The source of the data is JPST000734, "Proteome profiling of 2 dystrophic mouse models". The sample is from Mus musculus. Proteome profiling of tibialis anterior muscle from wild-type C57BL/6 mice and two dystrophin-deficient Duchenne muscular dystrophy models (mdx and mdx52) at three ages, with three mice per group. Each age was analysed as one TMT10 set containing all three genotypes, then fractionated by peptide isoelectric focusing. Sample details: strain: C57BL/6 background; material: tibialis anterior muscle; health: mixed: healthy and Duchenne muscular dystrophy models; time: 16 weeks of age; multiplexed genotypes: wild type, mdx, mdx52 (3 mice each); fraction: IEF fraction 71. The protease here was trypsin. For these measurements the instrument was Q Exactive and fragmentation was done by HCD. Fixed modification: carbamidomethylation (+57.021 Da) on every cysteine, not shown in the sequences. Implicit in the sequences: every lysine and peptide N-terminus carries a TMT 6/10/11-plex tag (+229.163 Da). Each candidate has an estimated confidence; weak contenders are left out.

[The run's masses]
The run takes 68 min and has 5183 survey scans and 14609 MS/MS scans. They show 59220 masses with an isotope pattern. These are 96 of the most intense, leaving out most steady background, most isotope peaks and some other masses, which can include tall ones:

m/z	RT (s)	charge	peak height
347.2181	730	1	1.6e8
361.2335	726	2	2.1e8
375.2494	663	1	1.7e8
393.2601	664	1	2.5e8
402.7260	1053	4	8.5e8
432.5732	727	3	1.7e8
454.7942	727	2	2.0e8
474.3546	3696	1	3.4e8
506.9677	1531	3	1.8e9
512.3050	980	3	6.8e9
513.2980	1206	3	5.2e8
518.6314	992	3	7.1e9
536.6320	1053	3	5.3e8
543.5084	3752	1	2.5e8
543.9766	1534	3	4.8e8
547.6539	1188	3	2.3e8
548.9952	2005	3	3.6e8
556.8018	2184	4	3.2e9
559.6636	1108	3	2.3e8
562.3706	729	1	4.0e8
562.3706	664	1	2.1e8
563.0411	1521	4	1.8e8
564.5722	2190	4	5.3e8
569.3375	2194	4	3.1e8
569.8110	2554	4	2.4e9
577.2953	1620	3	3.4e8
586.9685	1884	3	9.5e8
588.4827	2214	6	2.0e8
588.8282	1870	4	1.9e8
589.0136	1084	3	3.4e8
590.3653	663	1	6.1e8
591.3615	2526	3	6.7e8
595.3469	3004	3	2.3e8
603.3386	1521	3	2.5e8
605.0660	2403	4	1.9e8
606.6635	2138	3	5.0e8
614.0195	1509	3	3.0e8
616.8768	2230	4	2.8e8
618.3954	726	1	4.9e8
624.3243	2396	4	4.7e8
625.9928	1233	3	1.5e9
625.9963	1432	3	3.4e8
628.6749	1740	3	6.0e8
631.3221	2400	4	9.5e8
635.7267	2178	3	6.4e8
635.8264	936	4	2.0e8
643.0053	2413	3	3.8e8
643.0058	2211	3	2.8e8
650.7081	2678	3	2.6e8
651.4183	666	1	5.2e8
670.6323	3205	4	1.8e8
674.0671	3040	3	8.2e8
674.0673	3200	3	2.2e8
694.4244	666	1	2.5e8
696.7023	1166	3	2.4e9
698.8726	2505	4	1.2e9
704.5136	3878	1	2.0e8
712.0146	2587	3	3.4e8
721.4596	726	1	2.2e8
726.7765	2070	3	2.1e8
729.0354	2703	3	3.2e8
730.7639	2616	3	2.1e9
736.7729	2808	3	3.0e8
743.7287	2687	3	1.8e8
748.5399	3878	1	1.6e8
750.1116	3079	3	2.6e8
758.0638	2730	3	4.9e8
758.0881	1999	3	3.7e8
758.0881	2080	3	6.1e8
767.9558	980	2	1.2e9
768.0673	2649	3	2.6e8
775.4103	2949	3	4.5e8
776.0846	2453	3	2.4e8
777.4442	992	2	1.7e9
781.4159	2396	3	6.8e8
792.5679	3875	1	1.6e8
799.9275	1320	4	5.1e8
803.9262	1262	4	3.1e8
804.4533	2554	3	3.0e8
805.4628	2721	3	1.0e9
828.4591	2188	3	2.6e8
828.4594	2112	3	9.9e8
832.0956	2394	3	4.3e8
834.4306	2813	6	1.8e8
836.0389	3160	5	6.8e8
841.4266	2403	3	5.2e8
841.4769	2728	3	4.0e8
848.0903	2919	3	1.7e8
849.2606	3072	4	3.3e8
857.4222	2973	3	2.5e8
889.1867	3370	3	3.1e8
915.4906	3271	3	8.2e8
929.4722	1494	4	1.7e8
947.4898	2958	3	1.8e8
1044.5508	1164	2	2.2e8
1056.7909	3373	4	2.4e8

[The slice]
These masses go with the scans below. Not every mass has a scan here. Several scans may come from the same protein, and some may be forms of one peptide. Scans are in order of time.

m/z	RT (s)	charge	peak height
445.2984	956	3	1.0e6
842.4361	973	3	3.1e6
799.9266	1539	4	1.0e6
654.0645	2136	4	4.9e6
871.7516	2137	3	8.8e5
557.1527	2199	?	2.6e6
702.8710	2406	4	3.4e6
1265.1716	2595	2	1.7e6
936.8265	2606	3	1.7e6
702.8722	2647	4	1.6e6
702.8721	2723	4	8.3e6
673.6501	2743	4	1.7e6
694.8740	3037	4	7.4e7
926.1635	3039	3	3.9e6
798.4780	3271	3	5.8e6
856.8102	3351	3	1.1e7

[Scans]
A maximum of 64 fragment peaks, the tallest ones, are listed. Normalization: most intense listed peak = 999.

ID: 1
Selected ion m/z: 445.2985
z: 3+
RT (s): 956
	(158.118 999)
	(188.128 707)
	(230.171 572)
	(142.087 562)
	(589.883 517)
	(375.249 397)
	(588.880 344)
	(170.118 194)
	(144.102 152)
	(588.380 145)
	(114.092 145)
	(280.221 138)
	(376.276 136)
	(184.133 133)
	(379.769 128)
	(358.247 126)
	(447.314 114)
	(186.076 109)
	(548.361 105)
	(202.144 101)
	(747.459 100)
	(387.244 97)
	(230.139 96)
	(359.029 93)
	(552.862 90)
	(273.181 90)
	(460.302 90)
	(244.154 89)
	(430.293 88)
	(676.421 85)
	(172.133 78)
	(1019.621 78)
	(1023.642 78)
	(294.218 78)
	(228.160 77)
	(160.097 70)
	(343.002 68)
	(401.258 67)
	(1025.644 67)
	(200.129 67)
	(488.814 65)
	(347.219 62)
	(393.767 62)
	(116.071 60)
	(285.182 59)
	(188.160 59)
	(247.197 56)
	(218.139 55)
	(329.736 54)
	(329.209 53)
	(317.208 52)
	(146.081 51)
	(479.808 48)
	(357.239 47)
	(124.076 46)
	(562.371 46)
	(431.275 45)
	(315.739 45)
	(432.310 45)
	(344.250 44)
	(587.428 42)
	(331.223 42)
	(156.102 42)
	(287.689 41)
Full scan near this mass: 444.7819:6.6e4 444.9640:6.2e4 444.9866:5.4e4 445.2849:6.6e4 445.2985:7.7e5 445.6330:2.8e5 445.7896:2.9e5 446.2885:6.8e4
Assigned peaks:
y1	376.28
y2	447.31
y3	548.36
y5	676.42
y6	747.46
b1	587.43
b1 2+	294.22
b2 2+	329.74
b3 2+	358.25
b4 2+	393.77
b6 2+	479.81
intact tag	230.17
Possible peptides: {"KAGATAK": 0.90}
Source protein: Troponin T, fast skeletal muscle (Tnnt3, Q9QZ47)

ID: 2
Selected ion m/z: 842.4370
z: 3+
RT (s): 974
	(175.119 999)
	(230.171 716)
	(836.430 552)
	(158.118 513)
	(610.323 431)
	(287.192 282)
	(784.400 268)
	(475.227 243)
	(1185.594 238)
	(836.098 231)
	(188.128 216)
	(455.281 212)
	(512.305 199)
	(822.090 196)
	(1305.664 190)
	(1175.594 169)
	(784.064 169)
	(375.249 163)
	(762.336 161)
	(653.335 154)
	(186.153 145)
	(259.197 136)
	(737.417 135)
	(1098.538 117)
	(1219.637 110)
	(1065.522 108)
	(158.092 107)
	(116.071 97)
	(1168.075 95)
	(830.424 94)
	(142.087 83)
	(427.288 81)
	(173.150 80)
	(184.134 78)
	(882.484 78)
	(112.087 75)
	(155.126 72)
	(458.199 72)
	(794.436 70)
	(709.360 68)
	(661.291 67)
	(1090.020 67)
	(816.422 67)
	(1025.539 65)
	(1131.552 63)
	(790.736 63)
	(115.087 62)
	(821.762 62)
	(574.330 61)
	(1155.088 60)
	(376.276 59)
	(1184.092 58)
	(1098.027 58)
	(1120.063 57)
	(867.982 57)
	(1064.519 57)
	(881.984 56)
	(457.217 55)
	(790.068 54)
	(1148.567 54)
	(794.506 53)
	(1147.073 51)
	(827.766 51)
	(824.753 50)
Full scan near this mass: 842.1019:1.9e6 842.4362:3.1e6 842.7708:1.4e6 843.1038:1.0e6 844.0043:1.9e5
Assigned peaks:
y1	175.12
y4	475.23
y6	661.29
y7	762.34
y10	1305.66
y10 2+	653.34
b1	287.19
b3	455.28
b4	512.31
b6	737.42
b7	794.44
b11	1219.64
b11 2+	610.32
b14 2+	881.98
b17 2+	1025.54
b20 2+	1175.59
y1-NH3	158.09
y4-H2O	457.22
y4-NH3	458.20
a1	259.20
a3	427.29
parent-H2O 3+	836.10
parent-NH3 3+	836.43
imm R-NH3	112.09
intact tag	230.17
b14 2+ 13C	882.48
Possible peptides: {"GPAGPQGPRGDKGETGEQGDR as its M+1 isotope": 0.99}
Source protein: Collagen alpha-1(I) chain (Col1a1, P11087)

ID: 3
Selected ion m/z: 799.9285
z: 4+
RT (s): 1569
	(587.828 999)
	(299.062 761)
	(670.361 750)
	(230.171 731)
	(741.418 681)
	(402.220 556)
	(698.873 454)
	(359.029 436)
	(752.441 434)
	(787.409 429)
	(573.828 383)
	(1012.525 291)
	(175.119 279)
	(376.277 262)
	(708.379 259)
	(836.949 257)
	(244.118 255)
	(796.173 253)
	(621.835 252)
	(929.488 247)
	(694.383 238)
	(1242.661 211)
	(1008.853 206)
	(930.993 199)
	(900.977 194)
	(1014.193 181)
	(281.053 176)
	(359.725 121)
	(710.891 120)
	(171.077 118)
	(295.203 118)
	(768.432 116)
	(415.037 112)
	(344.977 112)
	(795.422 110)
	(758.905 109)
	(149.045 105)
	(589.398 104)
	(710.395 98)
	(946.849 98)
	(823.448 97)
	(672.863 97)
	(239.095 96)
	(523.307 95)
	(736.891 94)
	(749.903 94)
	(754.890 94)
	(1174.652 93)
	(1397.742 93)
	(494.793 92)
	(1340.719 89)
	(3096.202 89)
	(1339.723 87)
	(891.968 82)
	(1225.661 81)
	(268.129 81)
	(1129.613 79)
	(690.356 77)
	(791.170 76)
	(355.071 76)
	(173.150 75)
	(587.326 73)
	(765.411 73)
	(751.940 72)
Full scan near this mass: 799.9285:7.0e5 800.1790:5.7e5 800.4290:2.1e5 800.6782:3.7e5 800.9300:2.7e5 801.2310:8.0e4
Assigned peaks:
y1	175.12
y3	589.40
y3 2+	295.20
y4 2+	359.73
y9	1129.61
y10	1242.66
y10 2+	621.84
y11	1339.72
y11 2+	670.36
y12 2+	698.87
b2	402.22
b6 2+	494.79
b7 2+	523.31
b8	1174.65
b8 2+	587.83
b10 2+	672.86
b11 2+	708.38
b12 2+	758.91
b13 2+	787.41
b14 2+	836.95
b15 2+	900.98
b16 2+	929.49
y12-NH3 2+	690.36
b11-H2O	1397.74
b12-H2O 2+	749.90
b15-H2O 2+	891.97
parent-H2O 4+	795.42
internal P(+15.99)G	171.08
internal GPP(+15.99)	268.13
intact tag	230.17
y11 13C	1340.72
Possible peptides: {"GDTGAKGEP(+15.99)GATGVQGPP(+15.99)GPAGEEGKR": 0.70}
Source protein: Collagen alpha-1(I) chain (Col1a1, P11087), if the peptide is right

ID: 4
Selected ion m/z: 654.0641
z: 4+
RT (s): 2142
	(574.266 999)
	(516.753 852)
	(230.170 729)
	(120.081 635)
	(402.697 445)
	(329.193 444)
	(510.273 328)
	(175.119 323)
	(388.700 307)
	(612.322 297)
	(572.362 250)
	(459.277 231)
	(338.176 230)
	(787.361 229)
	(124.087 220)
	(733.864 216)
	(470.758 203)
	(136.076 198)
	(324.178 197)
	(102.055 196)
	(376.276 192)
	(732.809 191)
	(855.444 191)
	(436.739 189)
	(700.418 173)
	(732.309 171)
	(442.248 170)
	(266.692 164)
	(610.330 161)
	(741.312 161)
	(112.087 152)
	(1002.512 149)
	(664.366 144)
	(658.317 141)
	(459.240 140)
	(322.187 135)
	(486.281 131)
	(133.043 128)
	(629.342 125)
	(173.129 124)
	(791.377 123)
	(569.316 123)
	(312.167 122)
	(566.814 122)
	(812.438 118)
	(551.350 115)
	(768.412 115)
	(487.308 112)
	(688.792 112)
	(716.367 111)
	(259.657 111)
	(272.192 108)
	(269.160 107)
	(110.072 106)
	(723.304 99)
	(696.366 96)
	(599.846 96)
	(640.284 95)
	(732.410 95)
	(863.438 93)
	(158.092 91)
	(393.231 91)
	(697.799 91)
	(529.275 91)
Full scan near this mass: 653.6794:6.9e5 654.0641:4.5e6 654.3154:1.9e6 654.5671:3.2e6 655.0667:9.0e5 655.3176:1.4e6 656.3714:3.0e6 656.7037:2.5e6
Assigned peaks:
y1	175.12
y3	329.19
y6	629.34
y9 2+	436.74
y10 2+	510.27
y11 2+	566.81
y12 2+	610.33
y14 2+	733.86
y15 2+	791.38
b3 2+	338.18
b4 2+	402.70
b5 2+	459.24
b6 2+	516.75
b7 2+	574.27
b9 2+	697.80
b10 2+	741.31
y1-NH3	158.09
y3-NH3	312.17
y6-NH3	612.32
y8-NH3	768.41
y9-NH3	855.44
y10-NH3	1002.51
b2-NH3	529.28
b3-NH3	658.32
b4-NH3	787.36
b9-H2O 2+	688.79
b10-H2O 2+	732.31
imm E	102.06
imm R-NH3	112.09
imm F	120.08
imm C(cam)	133.04
intact tag	230.17
b10-H2O 2+ 13C	732.81
Possible peptides: {"RCEELDDCSSIFSGVGSRPGR": 0.99}
Source protein: Unconventional myosin-XVIIIa (Myo18a, A0A4Y5WWJ7)

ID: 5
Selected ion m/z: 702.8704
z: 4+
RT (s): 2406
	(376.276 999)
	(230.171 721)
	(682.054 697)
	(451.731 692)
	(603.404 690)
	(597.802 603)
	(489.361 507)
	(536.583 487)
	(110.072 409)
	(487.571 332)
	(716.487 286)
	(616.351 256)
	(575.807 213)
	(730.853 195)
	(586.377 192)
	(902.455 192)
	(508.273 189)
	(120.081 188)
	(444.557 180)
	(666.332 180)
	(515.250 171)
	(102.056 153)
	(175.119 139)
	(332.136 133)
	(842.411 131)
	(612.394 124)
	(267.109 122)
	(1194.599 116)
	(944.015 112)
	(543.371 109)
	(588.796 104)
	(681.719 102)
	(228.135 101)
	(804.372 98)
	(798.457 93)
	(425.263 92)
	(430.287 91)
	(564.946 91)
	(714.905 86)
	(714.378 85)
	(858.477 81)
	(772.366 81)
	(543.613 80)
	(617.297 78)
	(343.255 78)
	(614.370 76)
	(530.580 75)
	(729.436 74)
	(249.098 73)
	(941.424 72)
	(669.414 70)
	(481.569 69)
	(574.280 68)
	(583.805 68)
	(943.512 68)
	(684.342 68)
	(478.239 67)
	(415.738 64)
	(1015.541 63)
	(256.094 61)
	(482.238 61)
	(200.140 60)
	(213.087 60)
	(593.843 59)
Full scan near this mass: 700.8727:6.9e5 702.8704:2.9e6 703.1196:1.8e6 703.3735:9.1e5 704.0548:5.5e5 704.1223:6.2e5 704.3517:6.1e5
Assigned peaks: no assignments
Possible peptides: no confident match

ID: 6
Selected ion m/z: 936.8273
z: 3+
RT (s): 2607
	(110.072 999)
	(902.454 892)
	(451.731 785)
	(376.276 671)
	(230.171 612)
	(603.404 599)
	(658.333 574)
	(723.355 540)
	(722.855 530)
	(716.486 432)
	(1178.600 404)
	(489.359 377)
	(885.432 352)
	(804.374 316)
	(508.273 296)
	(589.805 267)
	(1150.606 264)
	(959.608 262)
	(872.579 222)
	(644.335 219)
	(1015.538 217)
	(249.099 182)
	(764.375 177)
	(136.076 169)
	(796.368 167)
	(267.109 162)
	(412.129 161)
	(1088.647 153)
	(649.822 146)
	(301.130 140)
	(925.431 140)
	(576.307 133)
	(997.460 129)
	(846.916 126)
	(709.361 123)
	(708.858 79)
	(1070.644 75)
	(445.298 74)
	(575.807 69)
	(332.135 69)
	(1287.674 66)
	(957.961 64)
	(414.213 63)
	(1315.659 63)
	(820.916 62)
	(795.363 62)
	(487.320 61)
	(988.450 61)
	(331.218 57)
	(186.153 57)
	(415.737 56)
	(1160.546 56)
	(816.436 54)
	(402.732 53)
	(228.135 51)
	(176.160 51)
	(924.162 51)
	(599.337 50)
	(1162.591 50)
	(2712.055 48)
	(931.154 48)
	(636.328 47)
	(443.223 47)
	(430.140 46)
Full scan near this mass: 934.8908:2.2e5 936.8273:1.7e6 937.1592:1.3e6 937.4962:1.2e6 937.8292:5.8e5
Assigned peaks:
y1	376.28
y2	489.36
y3	603.40
y4	716.49
y6	872.58
y7	959.61
y8	1088.65
b1	331.22
b2	487.32
b6	902.45
b6 2+	451.73
b7	1015.54
b7 2+	508.27
b8	1178.60
b8 2+	589.81
b9	1315.66
b9 2+	658.33
b10 2+	722.86
b11 2+	804.37
b13 2+	925.43
b15 2+	997.46
y8-H2O	1070.64
b3-NH3	599.34
b6-NH3	885.43
b9-NH3 2+	649.82
b11-H2O 2+	795.36
b15-H2O 2+	988.45
a8	1150.61
parent-NH3 3+	931.15
internal IN	228.14
internal HE-H2O	249.10
internal HE	267.11
internal YH	301.13
internal HEM(+31.99)-H2O	412.13
internal LYH	414.21
internal HEM(+31.99)	430.14
imm H	110.07
imm Y	136.08
intact tag	230.17
b10 2+ 13C	723.36
Possible peptides: {"TREGNDLYHEM(+31.99)IESGVINLK": 0.90}
Source protein: ATP synthase F(1) complex catalytic subunit beta, mitochondrial (Atp5f1b, P56480)

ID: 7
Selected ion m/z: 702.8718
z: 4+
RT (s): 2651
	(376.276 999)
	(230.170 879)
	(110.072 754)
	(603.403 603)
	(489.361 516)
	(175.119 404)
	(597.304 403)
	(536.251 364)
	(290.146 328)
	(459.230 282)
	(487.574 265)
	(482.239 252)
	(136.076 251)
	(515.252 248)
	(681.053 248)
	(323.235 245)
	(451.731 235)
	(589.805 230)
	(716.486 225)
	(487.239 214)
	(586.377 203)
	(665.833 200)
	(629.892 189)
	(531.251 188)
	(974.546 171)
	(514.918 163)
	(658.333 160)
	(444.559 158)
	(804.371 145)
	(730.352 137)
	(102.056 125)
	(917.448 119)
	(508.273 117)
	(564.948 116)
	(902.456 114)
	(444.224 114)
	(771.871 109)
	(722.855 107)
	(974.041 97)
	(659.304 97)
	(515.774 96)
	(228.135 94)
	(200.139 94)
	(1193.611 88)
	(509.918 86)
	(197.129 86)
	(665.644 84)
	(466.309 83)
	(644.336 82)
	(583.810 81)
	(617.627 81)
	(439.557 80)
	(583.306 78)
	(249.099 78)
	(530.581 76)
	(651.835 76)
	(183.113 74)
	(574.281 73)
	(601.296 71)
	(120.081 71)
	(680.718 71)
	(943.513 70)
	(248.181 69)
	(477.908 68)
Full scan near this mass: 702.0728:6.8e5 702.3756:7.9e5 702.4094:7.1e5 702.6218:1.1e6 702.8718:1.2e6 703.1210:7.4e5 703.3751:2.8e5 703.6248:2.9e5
The same neutral mass as scan 6, in a different charge state. Recurring here: that scan's b8 2+, b9 2+, b10 2+, b11 2+, y1, y2, y3 and y4.
Assigned peaks:
y1	376.28
y2	489.36
y3	603.40
y4	716.49
b6	902.46
b6 2+	451.73
b7 2+	508.27
b8 2+	589.81
b9 2+	658.33
b10 2+	722.86
b10 3+	482.24
b11 2+	804.37
b12 3+	574.28
y3-NH3	586.38
imm E	102.06
imm H	110.07
imm Y	136.08
intact tag	230.17
Possible peptides: {"TREGNDLYHEM(+31.99)IESGVINLK": 0.90}
Source protein: ATP synthase F(1) complex catalytic subunit beta, mitochondrial (Atp5f1b, P56480)

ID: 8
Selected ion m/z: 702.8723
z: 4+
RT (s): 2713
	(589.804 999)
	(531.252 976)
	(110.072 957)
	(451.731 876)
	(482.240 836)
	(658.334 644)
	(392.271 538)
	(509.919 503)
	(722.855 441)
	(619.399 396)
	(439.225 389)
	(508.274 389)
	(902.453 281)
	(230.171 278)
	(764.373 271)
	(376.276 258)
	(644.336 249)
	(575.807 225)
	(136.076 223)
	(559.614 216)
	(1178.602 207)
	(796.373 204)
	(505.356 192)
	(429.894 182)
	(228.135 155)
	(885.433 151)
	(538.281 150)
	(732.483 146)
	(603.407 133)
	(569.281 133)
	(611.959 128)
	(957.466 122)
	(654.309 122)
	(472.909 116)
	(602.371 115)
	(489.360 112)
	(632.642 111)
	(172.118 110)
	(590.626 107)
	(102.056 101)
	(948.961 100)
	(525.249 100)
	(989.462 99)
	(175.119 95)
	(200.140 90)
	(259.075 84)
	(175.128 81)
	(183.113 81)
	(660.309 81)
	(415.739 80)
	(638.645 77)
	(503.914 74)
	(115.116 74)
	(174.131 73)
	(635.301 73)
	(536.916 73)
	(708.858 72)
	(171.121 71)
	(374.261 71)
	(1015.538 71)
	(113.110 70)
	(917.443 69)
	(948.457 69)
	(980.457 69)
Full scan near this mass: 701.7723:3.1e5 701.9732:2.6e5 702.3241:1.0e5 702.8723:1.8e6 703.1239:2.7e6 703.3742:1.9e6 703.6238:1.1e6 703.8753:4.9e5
Assigned peaks:
y1	376.28
y2	489.36
y3	603.41
b6	902.45
b6 2+	451.73
b7	1015.54
b7 2+	508.27
b8	1178.60
b8 2+	589.80
b9 2+	658.33
b9 3+	439.23
b10 2+	722.86
b10 3+	482.24
b6-NH3	885.43
internal IN-CO	200.14
internal IN	228.14
imm E	102.06
imm H	110.07
imm Y	136.08
intact tag	230.17
Possible peptides: {"TREGNDLYHEM(+31.99)IESGVINLK": 0.35}
Source protein: ATP synthase F(1) complex catalytic subunit beta, mitochondrial (Atp5f1b, P56480), if the peptide is right

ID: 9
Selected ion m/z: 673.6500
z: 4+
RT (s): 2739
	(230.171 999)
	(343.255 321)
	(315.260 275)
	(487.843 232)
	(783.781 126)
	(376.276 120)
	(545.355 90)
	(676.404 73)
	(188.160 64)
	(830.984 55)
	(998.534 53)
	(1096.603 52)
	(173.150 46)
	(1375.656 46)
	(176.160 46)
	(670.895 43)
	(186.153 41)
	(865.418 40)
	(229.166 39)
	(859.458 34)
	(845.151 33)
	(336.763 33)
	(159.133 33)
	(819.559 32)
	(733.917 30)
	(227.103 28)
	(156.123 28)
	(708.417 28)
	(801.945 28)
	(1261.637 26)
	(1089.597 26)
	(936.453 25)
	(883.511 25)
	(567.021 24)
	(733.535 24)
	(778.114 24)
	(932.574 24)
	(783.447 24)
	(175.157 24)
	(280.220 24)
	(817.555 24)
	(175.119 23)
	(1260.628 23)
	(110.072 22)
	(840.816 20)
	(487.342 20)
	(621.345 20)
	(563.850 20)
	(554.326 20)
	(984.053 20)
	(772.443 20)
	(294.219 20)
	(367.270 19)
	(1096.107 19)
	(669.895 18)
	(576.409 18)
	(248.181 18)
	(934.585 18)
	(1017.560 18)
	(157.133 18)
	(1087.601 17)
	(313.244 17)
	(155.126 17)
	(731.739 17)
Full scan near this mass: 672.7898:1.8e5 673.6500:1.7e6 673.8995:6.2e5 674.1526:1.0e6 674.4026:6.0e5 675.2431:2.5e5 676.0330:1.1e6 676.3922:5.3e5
Assigned peaks:
y1	376.28
y2	733.54
y2 2+	367.27
y4 2+	487.84
y5 2+	545.36
y7 2+	676.40
y8 2+	733.92
y9 2+	783.45
y14 3+	783.78
b1	343.26
b6 2+	563.85
b8 2+	670.90
b10 2+	801.95
b11 2+	859.46
a1	315.26
internal PE(+14.02)GEKV	883.51
intact tag	230.17
Possible peptides: {"IPE(+14.02)GEKVDFDDIQKK": 0.45, "IPEGE(+14.02)KVDFDDIQKK": 0.45}
Source protein: Troponin T, fast skeletal muscle (Tnnt3, Q9QZ47)

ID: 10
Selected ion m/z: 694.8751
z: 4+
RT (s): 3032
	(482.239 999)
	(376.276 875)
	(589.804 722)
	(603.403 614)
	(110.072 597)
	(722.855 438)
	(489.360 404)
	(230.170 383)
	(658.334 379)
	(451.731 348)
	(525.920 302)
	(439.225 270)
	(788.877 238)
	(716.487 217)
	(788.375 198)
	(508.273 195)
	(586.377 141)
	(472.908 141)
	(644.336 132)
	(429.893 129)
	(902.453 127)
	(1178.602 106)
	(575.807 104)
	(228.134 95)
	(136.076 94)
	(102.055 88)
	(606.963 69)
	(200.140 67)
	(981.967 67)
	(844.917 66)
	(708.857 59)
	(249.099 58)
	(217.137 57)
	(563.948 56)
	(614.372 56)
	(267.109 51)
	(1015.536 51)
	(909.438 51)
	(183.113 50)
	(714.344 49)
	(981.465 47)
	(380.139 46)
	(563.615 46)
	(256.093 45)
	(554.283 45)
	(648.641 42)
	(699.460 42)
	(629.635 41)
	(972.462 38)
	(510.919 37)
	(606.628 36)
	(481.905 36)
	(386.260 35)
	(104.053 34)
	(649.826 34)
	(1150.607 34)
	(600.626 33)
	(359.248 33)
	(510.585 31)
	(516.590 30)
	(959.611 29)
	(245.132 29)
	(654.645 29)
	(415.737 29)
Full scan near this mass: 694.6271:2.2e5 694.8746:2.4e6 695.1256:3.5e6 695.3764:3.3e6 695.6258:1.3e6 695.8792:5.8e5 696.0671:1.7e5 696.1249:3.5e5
Compared with scan 7, the neutral mass is about 31.99 Da lighter. Recurring here: that scan's b8 2+, b9 2+, b10 2+, b10 3+, y1, y2, y3 and y4. Moved by the same mass, divided by the ion's charge: scan 7's b11 2+ to 788.38, b12 3+ to 563.62.
Assigned peaks:
y1	376.28
y2	489.36
y3	603.40
y4	716.49
y7	959.61
b6	902.45
b6 2+	451.73
b7	1015.54
b7 2+	508.27
b8	1178.60
b8 2+	589.80
b9 2+	658.33
b9 3+	439.23
b10 2+	722.86
b10 3+	482.24
b11 2+	788.38
b11 3+	525.92
b12 2+	844.92
b12 3+	563.62
b13 2+	909.44
b13 3+	606.63
b15 2+	981.47
b15 3+	654.65
y1-NH3	359.25
y3-NH3	586.38
y4-NH3	699.46
b9-NH3 2+	649.83
b10-NH3 2+	714.34
b15-H2O 2+	972.46
a8	1150.61
internal IN-CO	200.14
internal MI-CO	217.14
internal IN	228.13
internal MI	245.13
internal HE-H2O	249.10
internal HE	267.11
imm E	102.06
imm M	104.05
imm H	110.07
imm Y	136.08
intact tag	230.17
b12 3+ 13C	563.95
b13 3+ 13C	606.96
b11 2+ 13C	788.88
b15 2+ 13C	981.97
Possible peptides: {"TREGNDLYHEMIESGVINLK": 0.99}
Source protein: ATP synthase F(1) complex catalytic subunit beta, mitochondrial (Atp5f1b, P56480)

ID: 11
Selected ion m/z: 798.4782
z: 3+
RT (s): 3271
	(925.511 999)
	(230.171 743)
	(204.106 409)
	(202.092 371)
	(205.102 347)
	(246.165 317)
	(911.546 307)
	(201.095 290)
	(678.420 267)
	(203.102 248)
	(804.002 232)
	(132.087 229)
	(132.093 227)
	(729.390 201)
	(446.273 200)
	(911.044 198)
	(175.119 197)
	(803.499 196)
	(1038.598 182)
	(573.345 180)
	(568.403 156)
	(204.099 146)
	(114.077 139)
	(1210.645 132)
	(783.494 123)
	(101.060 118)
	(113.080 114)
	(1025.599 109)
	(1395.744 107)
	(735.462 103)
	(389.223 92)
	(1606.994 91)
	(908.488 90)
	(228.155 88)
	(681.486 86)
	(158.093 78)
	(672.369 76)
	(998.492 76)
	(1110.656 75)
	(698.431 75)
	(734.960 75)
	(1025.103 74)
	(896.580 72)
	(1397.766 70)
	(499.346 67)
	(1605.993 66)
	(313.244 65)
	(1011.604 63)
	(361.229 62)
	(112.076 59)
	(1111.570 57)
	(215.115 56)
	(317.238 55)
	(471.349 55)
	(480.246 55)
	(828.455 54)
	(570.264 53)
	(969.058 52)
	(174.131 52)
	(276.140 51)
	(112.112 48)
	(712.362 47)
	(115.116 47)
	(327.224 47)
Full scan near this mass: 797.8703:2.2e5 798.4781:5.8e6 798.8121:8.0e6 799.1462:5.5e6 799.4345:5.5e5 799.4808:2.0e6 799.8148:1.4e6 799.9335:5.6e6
Assigned peaks: no assignments
Possible peptides: no confident match

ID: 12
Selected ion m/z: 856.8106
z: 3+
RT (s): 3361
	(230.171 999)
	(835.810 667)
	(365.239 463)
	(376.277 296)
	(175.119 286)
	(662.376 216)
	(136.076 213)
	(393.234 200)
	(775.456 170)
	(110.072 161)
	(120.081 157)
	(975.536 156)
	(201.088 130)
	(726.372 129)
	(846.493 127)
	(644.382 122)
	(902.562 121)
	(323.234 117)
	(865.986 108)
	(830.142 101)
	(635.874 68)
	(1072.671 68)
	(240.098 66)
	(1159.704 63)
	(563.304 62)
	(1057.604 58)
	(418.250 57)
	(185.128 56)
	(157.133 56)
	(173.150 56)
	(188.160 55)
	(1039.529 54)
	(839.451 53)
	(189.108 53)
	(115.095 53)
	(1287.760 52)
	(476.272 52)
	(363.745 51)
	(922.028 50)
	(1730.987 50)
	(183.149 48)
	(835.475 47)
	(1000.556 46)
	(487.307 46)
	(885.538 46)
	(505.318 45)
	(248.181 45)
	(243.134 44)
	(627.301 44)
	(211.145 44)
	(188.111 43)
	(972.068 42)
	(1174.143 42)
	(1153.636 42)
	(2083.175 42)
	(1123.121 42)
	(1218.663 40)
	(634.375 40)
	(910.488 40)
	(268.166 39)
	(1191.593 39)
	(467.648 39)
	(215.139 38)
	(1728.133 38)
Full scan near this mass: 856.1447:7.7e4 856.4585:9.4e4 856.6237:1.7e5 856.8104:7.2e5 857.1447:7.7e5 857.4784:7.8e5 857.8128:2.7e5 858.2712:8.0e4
Assigned peaks:
y1	175.12
y3 2+	323.23
y6	902.56
y8	1072.67
y9	1159.70
y10	1287.76
y10 2+	644.38
y15 2+	922.03
b1	393.23
b3	627.30
b4	726.37
b5	839.45
b6	910.49
b7	1039.53
y6-NH3	885.54
y10-NH3 2+	635.87
b2-CH4SO	476.27
b3-CH4SO	563.30
b4-CH4SO	662.38
b5-CH4SO	775.46
b6-CH4SO	846.49
b7-CH4SO	975.54
a1	365.24
parent-CH4SO 3+	835.48
imm Y	136.08
intact tag	230.17
Possible peptides: {"YM(+15.99)SVIAELEQSGLGAELKR": 0.99}
Source protein: ATP synthase mitochondrial F1 complex assembly factor 1 (Atpaf1, Q811I0)

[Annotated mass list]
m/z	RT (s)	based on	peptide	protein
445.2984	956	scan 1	KAGATAK	Tnnt3
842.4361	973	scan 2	GPAGPQGPRGDKGETGEQGDR as its M+1 isotope	Col1a1
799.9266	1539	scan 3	GDTGAKGEP(+15.99)GATGVQGPP(+15.99)GPAGEEGKR (uncertain)	Col1a1, if the peptide is right
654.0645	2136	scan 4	RCEELDDCSSIFSGVGSRPGR	Myo18a
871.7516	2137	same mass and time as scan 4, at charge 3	RCEELDDCSSIFSGVGSRPGR	Myo18a
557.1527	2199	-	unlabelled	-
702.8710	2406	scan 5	unlabelled	-
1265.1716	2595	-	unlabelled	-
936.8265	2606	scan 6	TREGNDLYHEM(+31.99)IESGVINLK	Atp5f1b
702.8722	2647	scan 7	TREGNDLYHEM(+31.99)IESGVINLK	Atp5f1b
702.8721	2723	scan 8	TREGNDLYHEM(+31.99)IESGVINLK (only a guess)	Atp5f1b, if the peptide is right
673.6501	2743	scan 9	IPE(+14.02)GEKVDFDDIQKK (site uncertain)	Tnnt3
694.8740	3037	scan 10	TREGNDLYHEMIESGVINLK	Atp5f1b
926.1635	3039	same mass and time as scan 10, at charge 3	TREGNDLYHEMIESGVINLK	Atp5f1b
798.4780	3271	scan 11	unlabelled	-
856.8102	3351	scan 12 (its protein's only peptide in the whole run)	YM(+15.99)SVIAELEQSGLGAELKR	Atpaf1 (rests on one peptide)

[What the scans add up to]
- Scans 1 and 9: 2 peptides of Troponin T, fast skeletal muscle (Tnnt3, Q9QZ47). These scans cover residues 62-76 and 258-264 of its 272 residues.